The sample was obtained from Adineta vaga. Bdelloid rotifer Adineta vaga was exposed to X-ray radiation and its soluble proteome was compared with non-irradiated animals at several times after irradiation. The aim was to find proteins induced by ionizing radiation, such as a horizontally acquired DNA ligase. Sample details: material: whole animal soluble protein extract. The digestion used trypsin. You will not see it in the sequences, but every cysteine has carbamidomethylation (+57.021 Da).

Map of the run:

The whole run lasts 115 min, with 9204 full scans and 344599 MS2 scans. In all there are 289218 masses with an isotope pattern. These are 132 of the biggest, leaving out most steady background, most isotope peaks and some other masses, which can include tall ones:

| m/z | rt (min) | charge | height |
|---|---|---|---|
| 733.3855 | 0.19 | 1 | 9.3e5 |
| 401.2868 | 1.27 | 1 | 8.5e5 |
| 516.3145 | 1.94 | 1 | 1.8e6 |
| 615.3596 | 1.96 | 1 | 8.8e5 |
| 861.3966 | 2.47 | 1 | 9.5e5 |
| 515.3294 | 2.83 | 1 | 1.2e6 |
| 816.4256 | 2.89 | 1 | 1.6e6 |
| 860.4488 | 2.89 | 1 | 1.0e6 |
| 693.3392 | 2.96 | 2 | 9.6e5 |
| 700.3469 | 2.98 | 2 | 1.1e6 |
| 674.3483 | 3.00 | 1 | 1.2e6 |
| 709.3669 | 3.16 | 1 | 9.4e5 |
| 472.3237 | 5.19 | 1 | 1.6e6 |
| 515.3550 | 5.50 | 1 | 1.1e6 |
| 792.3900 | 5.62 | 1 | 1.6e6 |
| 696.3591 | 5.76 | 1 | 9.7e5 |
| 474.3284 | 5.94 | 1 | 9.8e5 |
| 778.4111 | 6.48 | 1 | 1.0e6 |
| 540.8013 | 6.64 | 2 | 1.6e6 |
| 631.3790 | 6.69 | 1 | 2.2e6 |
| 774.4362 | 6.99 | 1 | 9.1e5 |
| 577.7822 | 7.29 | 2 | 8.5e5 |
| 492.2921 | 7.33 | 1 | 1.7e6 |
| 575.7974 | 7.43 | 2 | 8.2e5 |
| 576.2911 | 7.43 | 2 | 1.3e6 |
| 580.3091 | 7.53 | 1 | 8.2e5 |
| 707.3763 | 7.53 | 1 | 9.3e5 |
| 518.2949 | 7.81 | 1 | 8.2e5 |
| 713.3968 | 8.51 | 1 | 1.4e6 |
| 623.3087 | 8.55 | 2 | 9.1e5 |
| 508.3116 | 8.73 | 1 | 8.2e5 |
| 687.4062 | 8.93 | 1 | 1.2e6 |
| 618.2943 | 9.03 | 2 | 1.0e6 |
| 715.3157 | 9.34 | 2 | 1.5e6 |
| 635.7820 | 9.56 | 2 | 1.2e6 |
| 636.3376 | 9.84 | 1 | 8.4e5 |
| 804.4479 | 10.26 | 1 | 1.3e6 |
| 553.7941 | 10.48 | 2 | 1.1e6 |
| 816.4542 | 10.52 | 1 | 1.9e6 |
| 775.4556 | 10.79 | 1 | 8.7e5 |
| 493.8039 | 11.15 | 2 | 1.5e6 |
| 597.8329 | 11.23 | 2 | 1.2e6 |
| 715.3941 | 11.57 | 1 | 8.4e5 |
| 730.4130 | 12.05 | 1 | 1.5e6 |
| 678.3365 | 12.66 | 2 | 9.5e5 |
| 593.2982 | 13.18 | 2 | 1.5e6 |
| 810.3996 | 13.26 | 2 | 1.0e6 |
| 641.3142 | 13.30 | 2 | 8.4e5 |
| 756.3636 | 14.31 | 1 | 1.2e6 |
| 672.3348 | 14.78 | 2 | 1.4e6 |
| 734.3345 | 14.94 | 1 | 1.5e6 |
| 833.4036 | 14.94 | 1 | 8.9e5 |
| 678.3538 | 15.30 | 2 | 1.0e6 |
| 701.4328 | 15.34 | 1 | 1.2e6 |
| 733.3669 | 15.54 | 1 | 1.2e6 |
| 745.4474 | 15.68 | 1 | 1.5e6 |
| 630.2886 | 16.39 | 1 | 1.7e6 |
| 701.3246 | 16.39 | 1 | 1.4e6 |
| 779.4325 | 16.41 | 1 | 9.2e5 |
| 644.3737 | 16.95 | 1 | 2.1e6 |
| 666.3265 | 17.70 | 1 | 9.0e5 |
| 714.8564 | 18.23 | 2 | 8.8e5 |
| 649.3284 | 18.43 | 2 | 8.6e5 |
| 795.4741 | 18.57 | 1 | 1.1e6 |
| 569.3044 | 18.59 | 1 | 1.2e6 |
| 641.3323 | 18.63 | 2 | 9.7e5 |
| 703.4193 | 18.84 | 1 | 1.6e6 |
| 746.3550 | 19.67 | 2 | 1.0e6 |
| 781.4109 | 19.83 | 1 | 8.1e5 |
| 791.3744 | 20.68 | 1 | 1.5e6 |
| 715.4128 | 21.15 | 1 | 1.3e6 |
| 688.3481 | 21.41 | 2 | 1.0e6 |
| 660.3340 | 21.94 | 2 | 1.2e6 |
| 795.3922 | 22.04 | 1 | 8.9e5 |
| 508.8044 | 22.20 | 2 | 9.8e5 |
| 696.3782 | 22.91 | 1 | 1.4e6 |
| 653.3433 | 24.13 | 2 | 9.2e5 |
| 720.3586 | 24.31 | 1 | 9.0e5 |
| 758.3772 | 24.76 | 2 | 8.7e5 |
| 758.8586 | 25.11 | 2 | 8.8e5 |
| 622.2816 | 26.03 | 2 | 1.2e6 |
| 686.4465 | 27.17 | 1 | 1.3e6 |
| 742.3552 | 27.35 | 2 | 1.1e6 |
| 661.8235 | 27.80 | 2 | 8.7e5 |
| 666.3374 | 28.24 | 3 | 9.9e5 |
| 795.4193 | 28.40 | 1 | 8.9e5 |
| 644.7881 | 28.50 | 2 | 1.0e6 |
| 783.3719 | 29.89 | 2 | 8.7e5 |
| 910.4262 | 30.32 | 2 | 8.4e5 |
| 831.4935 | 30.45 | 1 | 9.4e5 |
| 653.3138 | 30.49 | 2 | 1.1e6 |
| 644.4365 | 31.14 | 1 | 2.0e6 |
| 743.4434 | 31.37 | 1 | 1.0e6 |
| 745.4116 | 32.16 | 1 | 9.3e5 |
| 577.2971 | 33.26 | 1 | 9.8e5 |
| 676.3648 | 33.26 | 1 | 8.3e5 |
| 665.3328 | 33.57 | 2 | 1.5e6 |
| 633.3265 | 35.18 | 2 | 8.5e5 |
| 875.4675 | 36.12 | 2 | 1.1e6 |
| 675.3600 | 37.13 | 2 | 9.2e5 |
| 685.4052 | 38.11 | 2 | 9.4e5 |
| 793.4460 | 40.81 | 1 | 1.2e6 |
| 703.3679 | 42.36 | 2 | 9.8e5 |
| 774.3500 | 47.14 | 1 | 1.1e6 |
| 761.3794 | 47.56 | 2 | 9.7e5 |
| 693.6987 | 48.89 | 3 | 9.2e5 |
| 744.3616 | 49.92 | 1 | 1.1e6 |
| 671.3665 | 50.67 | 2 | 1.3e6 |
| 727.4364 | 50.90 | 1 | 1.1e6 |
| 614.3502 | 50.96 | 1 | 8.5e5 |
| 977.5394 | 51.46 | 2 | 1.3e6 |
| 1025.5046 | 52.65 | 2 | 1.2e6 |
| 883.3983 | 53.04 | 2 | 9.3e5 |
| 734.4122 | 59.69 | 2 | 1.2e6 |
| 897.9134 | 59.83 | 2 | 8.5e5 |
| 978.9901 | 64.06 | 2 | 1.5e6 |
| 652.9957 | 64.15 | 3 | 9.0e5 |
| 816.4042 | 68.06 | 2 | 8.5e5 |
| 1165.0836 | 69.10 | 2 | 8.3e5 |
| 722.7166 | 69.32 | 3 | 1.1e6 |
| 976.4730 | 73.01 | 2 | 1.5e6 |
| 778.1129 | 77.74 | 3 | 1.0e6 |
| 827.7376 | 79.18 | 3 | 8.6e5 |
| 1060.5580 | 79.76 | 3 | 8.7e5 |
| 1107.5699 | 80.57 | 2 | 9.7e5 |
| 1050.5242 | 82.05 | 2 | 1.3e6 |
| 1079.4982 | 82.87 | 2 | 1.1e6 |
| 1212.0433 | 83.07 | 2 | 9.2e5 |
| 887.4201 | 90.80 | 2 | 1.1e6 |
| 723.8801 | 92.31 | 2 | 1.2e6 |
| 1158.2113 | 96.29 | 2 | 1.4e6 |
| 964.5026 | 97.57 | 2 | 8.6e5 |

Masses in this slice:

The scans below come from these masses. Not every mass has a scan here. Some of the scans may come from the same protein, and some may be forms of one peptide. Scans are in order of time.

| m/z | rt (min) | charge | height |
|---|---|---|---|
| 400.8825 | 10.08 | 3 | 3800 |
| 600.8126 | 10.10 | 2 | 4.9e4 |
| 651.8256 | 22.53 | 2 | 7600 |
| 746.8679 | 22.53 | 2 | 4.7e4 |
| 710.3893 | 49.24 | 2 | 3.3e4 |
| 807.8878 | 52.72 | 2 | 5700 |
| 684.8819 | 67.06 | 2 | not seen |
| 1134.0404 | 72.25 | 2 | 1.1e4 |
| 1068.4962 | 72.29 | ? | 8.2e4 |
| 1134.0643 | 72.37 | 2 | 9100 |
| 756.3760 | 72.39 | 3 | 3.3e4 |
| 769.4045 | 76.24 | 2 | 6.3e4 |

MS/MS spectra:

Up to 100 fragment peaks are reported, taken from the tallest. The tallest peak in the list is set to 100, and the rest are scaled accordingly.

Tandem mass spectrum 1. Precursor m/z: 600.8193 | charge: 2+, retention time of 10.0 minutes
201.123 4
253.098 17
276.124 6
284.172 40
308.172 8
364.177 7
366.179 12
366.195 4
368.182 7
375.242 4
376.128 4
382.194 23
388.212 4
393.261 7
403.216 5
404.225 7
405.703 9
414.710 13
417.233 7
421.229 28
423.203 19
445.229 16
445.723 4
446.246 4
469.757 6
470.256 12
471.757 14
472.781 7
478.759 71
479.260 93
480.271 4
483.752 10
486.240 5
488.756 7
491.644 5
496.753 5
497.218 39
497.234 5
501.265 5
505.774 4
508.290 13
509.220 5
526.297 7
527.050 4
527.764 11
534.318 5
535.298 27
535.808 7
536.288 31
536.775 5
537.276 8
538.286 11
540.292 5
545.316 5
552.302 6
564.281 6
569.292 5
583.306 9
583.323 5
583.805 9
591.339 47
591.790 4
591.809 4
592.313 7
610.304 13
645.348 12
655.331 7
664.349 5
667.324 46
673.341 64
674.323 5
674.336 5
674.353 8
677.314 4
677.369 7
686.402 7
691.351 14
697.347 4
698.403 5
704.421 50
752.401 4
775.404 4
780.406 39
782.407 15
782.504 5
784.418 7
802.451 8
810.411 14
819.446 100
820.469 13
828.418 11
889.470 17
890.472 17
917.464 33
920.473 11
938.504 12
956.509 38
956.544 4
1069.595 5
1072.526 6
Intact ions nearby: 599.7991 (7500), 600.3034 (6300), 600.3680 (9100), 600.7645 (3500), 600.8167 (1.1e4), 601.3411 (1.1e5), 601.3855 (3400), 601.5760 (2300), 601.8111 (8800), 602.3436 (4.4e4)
Peak labels:
* 284.172 = y2 +HK
* 421.229 = y3 +H
* 534.318 = y4 +L
* 591.339 = y5 +G
* 704.421 = y6 +I
* 819.446 = y7 +D
* 956.509 = y8 +H
* 478.759 = y8 2+
* 1069.595 = y9 +L
* 535.298 = y9 2+
* 382.194 = b3 +MLH
* 497.218 = b4 +D
* 610.304 = b5 +I
* 667.324 = b6 +G
* 780.406 = b7 +L
* 917.464 = b8 +H
* 527.764 = b9 2+ +H
* 938.504 = y8-H2O
* 469.757 = y8-H2O 2+
* 526.297 = y9-H2O 2+
* 364.177 = b3-H2O
* 889.470 = a8
* 591.809 = precursor-H2O 2+
* 592.313 = precursor-NH3 2+
* 308.172 = GLH internal
* 366.179 = LHD internal
* 388.212 = LHH internal
* 445.229 = GLHH internal
* 479.260 = LHDI internal
* 890.472 = a8 M+1
Likeliest peptide: MLHDIGLHHK (99%)

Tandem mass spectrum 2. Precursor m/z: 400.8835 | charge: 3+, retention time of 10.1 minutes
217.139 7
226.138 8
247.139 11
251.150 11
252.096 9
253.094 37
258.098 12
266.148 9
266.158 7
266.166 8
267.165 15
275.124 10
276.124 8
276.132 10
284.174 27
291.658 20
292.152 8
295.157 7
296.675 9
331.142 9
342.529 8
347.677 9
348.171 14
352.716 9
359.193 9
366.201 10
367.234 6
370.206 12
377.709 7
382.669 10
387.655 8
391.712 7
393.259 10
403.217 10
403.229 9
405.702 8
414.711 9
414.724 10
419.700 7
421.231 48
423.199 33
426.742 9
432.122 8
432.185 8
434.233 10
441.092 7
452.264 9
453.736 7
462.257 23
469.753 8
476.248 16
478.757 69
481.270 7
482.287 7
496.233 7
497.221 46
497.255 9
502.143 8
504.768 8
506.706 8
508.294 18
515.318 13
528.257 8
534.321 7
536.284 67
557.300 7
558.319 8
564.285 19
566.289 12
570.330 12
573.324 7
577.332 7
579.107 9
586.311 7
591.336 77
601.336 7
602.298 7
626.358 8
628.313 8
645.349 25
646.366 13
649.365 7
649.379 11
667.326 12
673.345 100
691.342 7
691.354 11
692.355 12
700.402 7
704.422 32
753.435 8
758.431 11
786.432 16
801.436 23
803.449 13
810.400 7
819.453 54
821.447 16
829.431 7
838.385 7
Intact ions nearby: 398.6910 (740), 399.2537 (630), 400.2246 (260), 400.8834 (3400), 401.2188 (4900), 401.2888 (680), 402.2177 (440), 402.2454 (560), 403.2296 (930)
The same neutral mass as scan 1, in a different charge state and at about the same time. Recurring here: that scan's b6, y2, y3, y4, y5, y6, y7 and y8 2+.
Peak labels:
* 284.174 = y2 +HK
* 421.231 = y3 +H
* 534.321 = y4 +L
* 591.336 = y5 +G
* 704.422 = y6 +I
* 352.716 = y6 2+
* 819.453 = y7 +D
* 478.757 = y8 2+ +H
* 497.221 = b4
* 667.326 = b6 +IG
* 801.436 = y7-H2O
* 469.753 = y8-H2O 2+
* 217.139 = a2
* 423.199 = HDIG internal
Likeliest peptide: MLHDIGLHHK (99%)

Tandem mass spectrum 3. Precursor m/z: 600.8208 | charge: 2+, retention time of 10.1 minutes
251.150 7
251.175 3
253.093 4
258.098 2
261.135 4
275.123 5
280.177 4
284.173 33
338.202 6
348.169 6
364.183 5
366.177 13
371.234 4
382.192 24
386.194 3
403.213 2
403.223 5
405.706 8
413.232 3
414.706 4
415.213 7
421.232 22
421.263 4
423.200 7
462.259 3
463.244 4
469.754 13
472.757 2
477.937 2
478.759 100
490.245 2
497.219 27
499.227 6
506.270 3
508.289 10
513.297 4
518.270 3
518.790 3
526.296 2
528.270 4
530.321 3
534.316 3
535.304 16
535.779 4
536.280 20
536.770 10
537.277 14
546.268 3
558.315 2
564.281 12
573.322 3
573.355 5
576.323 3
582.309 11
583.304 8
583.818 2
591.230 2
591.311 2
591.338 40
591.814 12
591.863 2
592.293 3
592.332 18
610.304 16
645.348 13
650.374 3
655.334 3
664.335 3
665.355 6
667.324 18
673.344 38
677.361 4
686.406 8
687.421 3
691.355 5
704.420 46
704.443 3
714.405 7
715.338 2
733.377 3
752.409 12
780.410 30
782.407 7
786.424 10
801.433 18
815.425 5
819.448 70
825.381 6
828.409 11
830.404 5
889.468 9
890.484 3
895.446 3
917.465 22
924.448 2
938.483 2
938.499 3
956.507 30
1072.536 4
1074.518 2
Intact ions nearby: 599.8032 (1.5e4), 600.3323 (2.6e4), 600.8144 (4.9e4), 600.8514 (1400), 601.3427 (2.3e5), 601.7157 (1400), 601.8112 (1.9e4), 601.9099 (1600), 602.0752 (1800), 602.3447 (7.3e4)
The same neutral mass as scan 2, in a different charge state and at about the same time. Shared peaks include scan 2's b6, y2, y3, y4, y5, y6, y7 and y8 2+.
Peak labels:
* 284.173 = y2 +HK
* 421.232 = y3 +H
* 534.316 = y4 +L
* 591.338 = y5 +G
* 704.420 = y6 +I
* 819.448 = y7 +D
* 956.507 = y8 +H
* 478.759 = y8 2+
* 535.304 = y9 2+ +L
* 382.192 = b3 +MLH
* 497.219 = b4 +D
* 610.304 = b5 +I
* 667.324 = b6 +G
* 780.410 = b7 +L
* 917.465 = b8 +H
* 403.223 = y3-H2O
* 801.433 = y7-H2O
* 938.499 = y8-H2O
* 469.754 = y8-H2O 2+
* 526.296 = y9-H2O 2+
* 364.183 = b3-H2O
* 592.293 = b5-H2O
* 582.309 = a5
* 752.409 = a7
* 889.468 = a8
* 591.814 = precursor-H2O 2+
* 251.150 = LH internal
* 253.093 = HD internal
* 366.177 = LHD internal
* 423.200 = HDIG internal
Likeliest peptide: MLHDIGLHHK (99%)

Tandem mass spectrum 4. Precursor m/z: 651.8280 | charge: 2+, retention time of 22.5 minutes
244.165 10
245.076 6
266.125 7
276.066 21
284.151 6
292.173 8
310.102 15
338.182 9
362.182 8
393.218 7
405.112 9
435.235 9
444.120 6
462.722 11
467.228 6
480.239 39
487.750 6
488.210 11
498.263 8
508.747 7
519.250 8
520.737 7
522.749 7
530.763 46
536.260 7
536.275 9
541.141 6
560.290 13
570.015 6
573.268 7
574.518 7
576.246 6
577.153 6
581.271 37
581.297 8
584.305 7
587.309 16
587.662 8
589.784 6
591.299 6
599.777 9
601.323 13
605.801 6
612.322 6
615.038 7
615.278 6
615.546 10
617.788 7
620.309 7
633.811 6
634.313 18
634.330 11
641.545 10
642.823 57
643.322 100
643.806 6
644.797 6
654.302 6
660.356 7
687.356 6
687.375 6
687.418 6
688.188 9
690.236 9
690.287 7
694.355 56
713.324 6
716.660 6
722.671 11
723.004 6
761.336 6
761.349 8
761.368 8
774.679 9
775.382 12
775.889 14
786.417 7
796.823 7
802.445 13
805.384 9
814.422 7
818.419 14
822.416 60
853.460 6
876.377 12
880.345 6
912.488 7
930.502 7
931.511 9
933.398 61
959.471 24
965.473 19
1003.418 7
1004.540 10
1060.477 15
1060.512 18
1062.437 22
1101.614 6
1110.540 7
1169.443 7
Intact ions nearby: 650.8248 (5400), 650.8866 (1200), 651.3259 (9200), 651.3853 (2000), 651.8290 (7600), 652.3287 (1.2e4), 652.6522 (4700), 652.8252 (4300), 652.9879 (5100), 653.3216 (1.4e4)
Peak labels:
* 338.182 = y2 +YR
* 467.228 = y3 +E
* 581.271 = y4 +N
* 694.355 = y5 +L
* 822.416 = y6 +Q
* 959.471 = y7 +H
* 480.239 = y7 2+
* 1060.512 = y8 +T
* 530.763 = y8 2+
* 587.309 = y9 2+ +L
* 965.473 = b8
* 805.384 = y6-NH3
* 591.299 = b5-H2O
* 818.419 = b7-H2O
* 1110.540 = b9-H2O
* 642.823 = precursor-H2O 2+
* 643.322 = precursor-NH3 2+
* 266.125 = HQ internal
Likeliest peptide: ELTHQLNEYR (99%)

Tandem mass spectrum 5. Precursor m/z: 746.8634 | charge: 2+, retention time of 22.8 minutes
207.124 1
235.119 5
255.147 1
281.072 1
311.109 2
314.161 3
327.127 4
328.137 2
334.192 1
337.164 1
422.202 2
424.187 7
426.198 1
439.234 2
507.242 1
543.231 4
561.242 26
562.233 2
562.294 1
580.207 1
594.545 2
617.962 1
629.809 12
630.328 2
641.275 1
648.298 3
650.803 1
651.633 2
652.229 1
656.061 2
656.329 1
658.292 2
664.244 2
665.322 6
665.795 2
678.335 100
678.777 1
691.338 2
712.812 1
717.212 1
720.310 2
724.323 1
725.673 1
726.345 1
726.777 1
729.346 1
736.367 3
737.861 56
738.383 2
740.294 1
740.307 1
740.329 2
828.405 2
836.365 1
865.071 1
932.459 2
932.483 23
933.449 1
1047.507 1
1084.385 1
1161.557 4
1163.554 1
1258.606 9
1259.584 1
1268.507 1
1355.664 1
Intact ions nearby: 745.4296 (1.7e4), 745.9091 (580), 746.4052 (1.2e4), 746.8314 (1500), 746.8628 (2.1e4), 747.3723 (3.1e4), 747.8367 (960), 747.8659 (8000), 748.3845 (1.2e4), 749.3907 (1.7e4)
Peak labels:
* 439.234 = y3 +TYR
* 665.322 = y5 +PE
* 736.367 = y6 +A
* 932.483 = y8 +PV
* 1047.507 = y9 +D
* 1161.557 = y10 +N
* 1258.606 = y11 +P
* 629.809 = y11 2+
* 1355.664 = y12 +P
* 678.335 = y12 2+
* 235.119 = b2 +HP
* 561.242 = b5 +PND
* 658.292 = b6 +P
* 828.405 = b8 +VA
* 422.202 = y3-NH3
* 648.298 = y5-NH3
* 314.161 = b3-H2O
* 543.231 = b5-H2O
* 641.275 = b6-NH3
* 740.329 = b7-NH3
* 650.803 = b12-H2O 2+
* 207.124 = a2
* 737.861 = precursor-H2O 2+
* 426.198 = NDPV internal
Likeliest peptide: HPPNDPVAPETYR (75%)

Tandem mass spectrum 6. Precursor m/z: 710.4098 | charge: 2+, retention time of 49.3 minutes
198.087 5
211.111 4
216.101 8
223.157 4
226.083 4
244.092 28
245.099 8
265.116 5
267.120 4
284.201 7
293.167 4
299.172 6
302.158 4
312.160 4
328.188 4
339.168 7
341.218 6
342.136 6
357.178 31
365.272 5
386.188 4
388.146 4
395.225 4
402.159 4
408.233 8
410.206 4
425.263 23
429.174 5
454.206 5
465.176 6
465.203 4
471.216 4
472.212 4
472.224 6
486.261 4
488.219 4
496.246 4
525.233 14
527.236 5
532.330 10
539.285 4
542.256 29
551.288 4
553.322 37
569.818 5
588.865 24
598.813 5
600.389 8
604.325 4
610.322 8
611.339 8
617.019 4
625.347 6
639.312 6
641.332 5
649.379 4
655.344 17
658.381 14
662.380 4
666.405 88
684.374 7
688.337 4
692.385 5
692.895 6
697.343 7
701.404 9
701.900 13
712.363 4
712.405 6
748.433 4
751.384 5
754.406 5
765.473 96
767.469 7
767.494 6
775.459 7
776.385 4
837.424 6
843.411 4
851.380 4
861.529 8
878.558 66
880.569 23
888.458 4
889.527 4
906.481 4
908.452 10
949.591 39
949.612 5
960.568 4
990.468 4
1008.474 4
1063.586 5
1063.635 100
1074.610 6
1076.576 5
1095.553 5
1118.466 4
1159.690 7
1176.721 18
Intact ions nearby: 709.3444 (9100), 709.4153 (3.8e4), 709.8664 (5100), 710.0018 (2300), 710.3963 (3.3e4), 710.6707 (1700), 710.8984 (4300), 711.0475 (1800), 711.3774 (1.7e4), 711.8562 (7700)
Peak labels:
* 425.263 = y3 +HLR
* 553.322 = y4 +Q
* 666.405 = y5 +I
* 765.473 = y6 +V
* 878.558 = y7 +L
* 949.591 = y8 +A
* 1063.635 = y9 +N
* 532.330 = y9 2+
* 1176.721 = y10 +I
* 588.865 = y10 2+
* 244.092 = b2 +NE
* 357.178 = b3 +I
* 471.216 = b4 +N
* 542.256 = b5 +A
* 655.344 = b6 +L
* 754.406 = b7 +V
* 408.233 = y3-NH3
* 649.379 = y5-NH3
* 861.529 = y7-NH3
* 1159.690 = y10-NH3
* 226.083 = b2-H2O
* 339.168 = b3-H2O
* 525.233 = b5-NH3
* 216.101 = a2
* 701.404 = precursor-H2O 2+
* 701.900 = precursor-NH3 2+
* 299.172 = INA internal
* 341.218 = VIQ internal
Likeliest peptide: NEINALVIQHLR (99%)

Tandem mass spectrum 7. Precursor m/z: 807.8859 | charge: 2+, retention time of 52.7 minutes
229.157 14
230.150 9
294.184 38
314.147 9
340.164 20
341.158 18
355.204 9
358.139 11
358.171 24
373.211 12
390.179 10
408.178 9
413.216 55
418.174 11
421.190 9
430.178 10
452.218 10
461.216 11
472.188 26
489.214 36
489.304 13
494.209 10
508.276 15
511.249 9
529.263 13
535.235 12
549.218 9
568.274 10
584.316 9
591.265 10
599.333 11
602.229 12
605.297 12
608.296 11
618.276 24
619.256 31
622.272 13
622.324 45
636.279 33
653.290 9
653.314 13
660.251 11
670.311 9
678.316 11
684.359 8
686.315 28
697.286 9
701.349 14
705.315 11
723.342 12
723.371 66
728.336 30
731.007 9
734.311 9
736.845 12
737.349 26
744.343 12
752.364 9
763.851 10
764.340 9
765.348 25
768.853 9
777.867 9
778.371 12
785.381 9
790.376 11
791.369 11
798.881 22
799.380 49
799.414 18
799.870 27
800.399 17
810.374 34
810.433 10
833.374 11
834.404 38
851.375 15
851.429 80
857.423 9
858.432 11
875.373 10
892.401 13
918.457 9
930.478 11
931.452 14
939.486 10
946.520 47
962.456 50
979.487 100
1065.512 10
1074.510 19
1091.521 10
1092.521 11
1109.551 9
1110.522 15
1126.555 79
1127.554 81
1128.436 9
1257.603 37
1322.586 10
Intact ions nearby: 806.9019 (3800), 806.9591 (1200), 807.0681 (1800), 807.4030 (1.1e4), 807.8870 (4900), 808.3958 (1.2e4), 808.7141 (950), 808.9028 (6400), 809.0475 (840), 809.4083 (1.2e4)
Peak labels:
* 294.184 = y2 +FK
* 508.276 = y4 +DV
* 622.324 = y5 +N
* 723.371 = y6 +T
* 851.429 = y7 +Q
* 979.487 = y8 +Q
* 1126.555 = y9 +F
* 1257.603 = y10 +M
* 686.315 = y11 2+ +N
* 736.845 = y12 2+ +T
* 358.171 = b4
* 489.214 = b5 +M
* 636.279 = b6 +F
* 764.340 = b7 +Q
* 892.401 = b8 +Q
* 605.297 = y5-NH3
* 834.404 = y7-NH3
* 962.456 = y8-NH3
* 728.336 = y12-NH3 2+
* 763.851 = y13-NH3 2+
* 340.164 = b4-H2O
* 472.188 = b5-NH3
* 618.276 = b6-H2O
* 619.256 = b6-NH3
* 875.373 = b8-NH3
* 461.216 = a5
* 798.881 = precursor-H2O 2+
* 799.380 = precursor-NH3 2+
* 418.174 = ATNM internal
* 494.209 = TNMF internal
* 535.235 = MFQQ internal
* 1127.554 = y9 M+1
Likeliest peptide: AATNMFQQTNDVFK (99%)

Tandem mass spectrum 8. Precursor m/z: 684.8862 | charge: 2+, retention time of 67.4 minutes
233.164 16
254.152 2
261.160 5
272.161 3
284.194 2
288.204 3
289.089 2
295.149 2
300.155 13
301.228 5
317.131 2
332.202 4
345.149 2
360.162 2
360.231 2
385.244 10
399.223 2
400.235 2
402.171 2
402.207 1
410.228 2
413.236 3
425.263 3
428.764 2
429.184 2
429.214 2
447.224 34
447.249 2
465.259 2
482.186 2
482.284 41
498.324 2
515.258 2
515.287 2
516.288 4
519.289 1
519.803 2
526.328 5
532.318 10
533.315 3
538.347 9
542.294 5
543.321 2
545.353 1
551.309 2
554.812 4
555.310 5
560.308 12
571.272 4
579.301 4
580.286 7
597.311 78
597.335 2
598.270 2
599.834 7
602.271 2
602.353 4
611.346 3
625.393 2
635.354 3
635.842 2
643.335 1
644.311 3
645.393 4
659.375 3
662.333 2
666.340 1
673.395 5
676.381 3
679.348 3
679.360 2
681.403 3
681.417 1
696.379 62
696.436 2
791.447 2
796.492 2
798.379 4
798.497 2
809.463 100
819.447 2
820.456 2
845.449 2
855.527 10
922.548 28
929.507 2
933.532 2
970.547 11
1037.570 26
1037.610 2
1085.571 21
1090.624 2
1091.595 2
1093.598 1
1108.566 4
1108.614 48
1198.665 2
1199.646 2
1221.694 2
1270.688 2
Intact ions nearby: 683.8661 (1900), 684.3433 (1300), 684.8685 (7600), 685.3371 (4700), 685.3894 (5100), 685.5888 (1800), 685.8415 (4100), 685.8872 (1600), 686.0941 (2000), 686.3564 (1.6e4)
Peak labels:
* 288.204 = y2 +IR
* 425.263 = y3 +H
* 538.347 = y4 +I
* 798.497 = y6 +LF
* 855.527 = y7 +G
* 970.547 = y8 +D
* 1085.571 = y9 +D
* 1198.665 = y10 +I
* 599.834 = y10 2+
* 635.354 = y11 2+ +A
* 284.194 = b3 +VAI
* 399.223 = b4 +D
* 571.272 = b6 +DG
* 666.340 = b7-H2O
* 676.381 = precursor-NH3 2+
Likeliest peptide: VAIDDGLFIHIR (90%)

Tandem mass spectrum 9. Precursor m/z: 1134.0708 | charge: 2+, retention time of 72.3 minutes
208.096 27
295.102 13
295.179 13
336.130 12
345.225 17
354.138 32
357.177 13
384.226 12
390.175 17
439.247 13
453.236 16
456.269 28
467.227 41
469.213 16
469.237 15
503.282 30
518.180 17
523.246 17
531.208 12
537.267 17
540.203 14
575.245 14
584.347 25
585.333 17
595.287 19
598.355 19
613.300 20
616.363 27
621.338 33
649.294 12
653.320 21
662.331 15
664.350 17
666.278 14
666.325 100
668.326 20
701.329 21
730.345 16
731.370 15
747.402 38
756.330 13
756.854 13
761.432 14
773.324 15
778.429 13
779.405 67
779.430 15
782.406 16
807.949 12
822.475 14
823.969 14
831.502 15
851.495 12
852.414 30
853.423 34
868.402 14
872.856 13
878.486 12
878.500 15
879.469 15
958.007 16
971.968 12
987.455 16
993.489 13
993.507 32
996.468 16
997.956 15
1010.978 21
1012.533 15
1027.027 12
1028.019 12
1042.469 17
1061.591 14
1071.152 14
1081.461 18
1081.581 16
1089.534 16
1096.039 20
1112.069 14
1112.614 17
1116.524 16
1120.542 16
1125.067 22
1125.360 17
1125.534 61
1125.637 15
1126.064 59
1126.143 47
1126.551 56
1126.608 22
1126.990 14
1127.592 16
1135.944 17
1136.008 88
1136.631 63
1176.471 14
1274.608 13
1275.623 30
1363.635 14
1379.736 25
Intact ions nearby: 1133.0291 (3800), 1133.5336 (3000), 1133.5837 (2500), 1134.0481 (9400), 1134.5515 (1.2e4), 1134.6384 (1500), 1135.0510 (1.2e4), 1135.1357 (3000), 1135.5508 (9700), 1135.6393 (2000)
Peak labels:
* 345.225 = y3 +GLR
* 621.338 = y5 +EF
* 853.423 = y7 +TM
* 354.138 = b3 +SEH
* 467.227 = b4 +I
* 595.287 = b5 +Q
* 666.325 = b6 +A
* 779.405 = b7 +I
* 878.486 = b8 +V
* 993.507 = b9 +D
* 336.130 = b3-H2O
* 649.294 = b6-NH3
* 1125.067 = precursor-H2O 2+
* 1125.534 = precursor-NH3 2+
Likeliest peptide: SEHIQAIVDGLNHTMEFGLR (99%)

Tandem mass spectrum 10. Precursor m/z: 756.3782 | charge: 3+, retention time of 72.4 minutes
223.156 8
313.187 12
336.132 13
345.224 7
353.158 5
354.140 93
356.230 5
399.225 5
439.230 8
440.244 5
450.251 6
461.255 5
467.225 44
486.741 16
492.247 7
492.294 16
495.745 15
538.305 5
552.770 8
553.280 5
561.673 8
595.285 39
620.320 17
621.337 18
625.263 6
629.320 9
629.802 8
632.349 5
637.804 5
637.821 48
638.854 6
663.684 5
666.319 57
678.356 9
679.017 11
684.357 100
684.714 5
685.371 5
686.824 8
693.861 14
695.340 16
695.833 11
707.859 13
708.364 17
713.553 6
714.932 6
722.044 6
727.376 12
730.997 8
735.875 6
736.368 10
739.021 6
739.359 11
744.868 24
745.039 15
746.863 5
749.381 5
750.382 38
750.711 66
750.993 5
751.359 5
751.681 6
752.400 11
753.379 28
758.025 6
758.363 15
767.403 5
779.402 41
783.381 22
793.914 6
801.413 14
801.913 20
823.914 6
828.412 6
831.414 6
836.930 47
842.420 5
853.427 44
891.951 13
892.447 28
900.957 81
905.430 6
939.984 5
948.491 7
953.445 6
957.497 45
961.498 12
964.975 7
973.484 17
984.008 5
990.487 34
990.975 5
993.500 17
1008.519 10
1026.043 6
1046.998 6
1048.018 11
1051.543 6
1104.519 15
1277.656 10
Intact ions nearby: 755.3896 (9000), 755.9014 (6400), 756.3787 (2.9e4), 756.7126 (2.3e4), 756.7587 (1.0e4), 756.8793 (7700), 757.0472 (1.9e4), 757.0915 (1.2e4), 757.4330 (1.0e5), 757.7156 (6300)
Same neutral mass as scan 9, in a different charge state and at about the same time. Shared peaks include that scan's b4, b5, b6, b7, b9, y3, y5 and y7.
Peak labels:
* 345.224 = y3 +GLR
* 492.294 = y4 +F
* 621.337 = y5 +E
* 853.427 = y7 +TM
* 990.487 = y8 +H
* 495.745 = y8 2+
* 1104.519 = y9 +N
* 552.770 = y9 2+
* 637.821 = y11 2+ +GL
* 695.340 = y12 2+ +D
* 744.868 = y13 2+ +V
* 801.413 = y14 2+ +I
* 836.930 = y15 2+ +A
* 900.957 = y16 2+ +Q
* 957.497 = y17 2+ +I
* 1026.043 = y18 2+ +H
* 684.357 = y18 3+
* 727.376 = y19 3+ +E
* 354.140 = b3 +SEH
* 467.225 = b4 +I
* 595.285 = b5 +Q
* 666.319 = b6 +A
* 779.402 = b7 +I
* 993.500 = b9 +VD
* 1277.656 = b12 +GLN
* 707.859 = b13 2+ +H
* 823.914 = b15 2+ +TM
* 1046.998 = b19 2+
* 486.741 = y8-H2O 2+
* 686.824 = y12-NH3 2+
* 735.875 = y13-H2O 2+
* 736.368 = y13-NH3 2+
* 828.412 = y15-NH3 2+
* 891.951 = y16-H2O 2+
* 892.447 = y16-NH3 2+
* 948.491 = y17-H2O 2+
* 336.132 = b3-H2O
* 749.381 = b14-H2O 2+
* 953.445 = b17-NH3 2+
* 439.230 = a4
* 750.382 = precursor-H2O 3+
* 750.711 = precursor-NH3 3+
* 313.187 = IQA internal
* 353.158 = NHT internal
* 399.225 = AIVD internal
* 708.364 = b13 2+ M+1
* 801.913 = y14 2+ M+1
Likeliest peptide: SEHIQAIVDGLNHTMEFGLR (99%)

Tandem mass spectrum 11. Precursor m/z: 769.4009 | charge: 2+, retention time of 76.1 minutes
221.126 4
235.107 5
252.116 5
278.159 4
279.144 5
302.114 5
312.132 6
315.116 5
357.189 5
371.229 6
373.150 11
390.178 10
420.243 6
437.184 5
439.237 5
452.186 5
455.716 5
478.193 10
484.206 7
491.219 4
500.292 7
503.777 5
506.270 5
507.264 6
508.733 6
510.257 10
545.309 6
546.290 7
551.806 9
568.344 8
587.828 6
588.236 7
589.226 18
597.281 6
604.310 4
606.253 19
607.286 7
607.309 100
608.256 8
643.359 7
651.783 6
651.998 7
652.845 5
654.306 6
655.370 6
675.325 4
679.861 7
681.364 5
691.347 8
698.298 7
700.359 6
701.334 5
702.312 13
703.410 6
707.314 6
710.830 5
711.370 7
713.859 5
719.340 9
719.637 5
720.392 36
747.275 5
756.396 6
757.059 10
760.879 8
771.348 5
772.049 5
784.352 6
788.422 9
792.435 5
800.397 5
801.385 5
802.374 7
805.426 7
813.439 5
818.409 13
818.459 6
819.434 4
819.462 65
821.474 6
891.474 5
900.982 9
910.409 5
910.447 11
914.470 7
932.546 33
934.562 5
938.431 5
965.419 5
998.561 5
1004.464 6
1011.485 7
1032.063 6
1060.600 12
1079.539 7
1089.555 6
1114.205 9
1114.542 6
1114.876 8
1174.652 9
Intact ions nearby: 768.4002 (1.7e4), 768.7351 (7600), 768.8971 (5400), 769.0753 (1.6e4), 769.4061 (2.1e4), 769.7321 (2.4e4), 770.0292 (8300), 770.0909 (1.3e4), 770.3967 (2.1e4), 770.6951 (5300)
Peak labels:
* 510.257 = y4
* 607.309 = y5 +P
* 720.392 = y6 +I
* 819.462 = y7 +V
* 932.546 = y8 +I
* 1060.600 = y9 +Q
* 1174.652 = y10 +N
* 587.828 = y10 2+
* 478.193 = b4
* 606.253 = b5 +Q
* 719.340 = b6 +I
* 818.409 = b7 +V
* 652.845 = y11-NH3 2+
* 588.236 = b5-H2O
* 589.226 = b5-NH3
* 701.334 = b6-H2O
* 702.312 = b6-NH3
* 800.397 = b7-H2O
* 801.385 = b7-NH3
* 914.470 = b8-NH3
* 760.879 = precursor-NH3 2+
* 235.107 = SF internal
* 390.178 = FNQ internal
Likeliest peptide: DTFNQIVIPSFEK (99%)

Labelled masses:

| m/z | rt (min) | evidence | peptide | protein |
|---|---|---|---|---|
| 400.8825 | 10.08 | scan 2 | MLHDIGLHHK | Globin domain-containing protein (A0A813WDW7) |
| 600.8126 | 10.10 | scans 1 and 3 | MLHDIGLHHK | Globin domain-containing protein (A0A813WDW7) |
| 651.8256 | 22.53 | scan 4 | ELTHQLNEYR | Enhancer of mRNA-decapping protein 4 C-terminal domain-containing protein (A0A815YVE0) |
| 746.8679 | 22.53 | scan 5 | HPPNDPVAPETYR (uncertain) | - |
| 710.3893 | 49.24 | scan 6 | NEINALVIQHLR | Enhancer of mRNA-decapping protein 4 C-terminal domain-containing protein (A0A815YVE0) |
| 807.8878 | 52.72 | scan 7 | AATNMFQQTNDVFK | a variant or close relative of Enhancer of mRNA-decapping protein 4 C-terminal domain-containing protein (A0A815YVE0) |
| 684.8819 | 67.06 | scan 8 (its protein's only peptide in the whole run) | VAIDDGLFIHIR | Uncharacterized protein (A0A813V974) (rests on one peptide) |
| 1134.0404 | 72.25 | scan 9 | SEHIQAIVDGLNHTMEFGLR | Globin domain-containing protein (A0A813WDW7) |
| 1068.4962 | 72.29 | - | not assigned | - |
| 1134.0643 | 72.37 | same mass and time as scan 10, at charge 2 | SEHIQAIVDGLNHTMEFGLR | Globin domain-containing protein (A0A813WDW7) |
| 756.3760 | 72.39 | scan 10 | SEHIQAIVDGLNHTMEFGLR | Globin domain-containing protein (A0A813WDW7) |
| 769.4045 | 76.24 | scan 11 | DTFNQIVIPSFEK | Enhancer of mRNA-decapping protein 4 C-terminal domain-containing protein (A0A815YVE0) |

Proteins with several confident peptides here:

- Scans 1, 2, 3, 9 and 10: 2 peptides of Globin domain-containing protein (EDS130_LOCUS9359, A0A813WDW7, Adineta ricciae). These scans cover residues 115-124 and 130-149 of its 180 residues.
- Scans 4, 6, 7 and 11: 4 peptides of Enhancer of mRNA-decapping protein 4 C-terminal domain-containing protein (XAT740_LOCUS44896, A0A815YVE0, Adineta ricciae) or of its close relatives.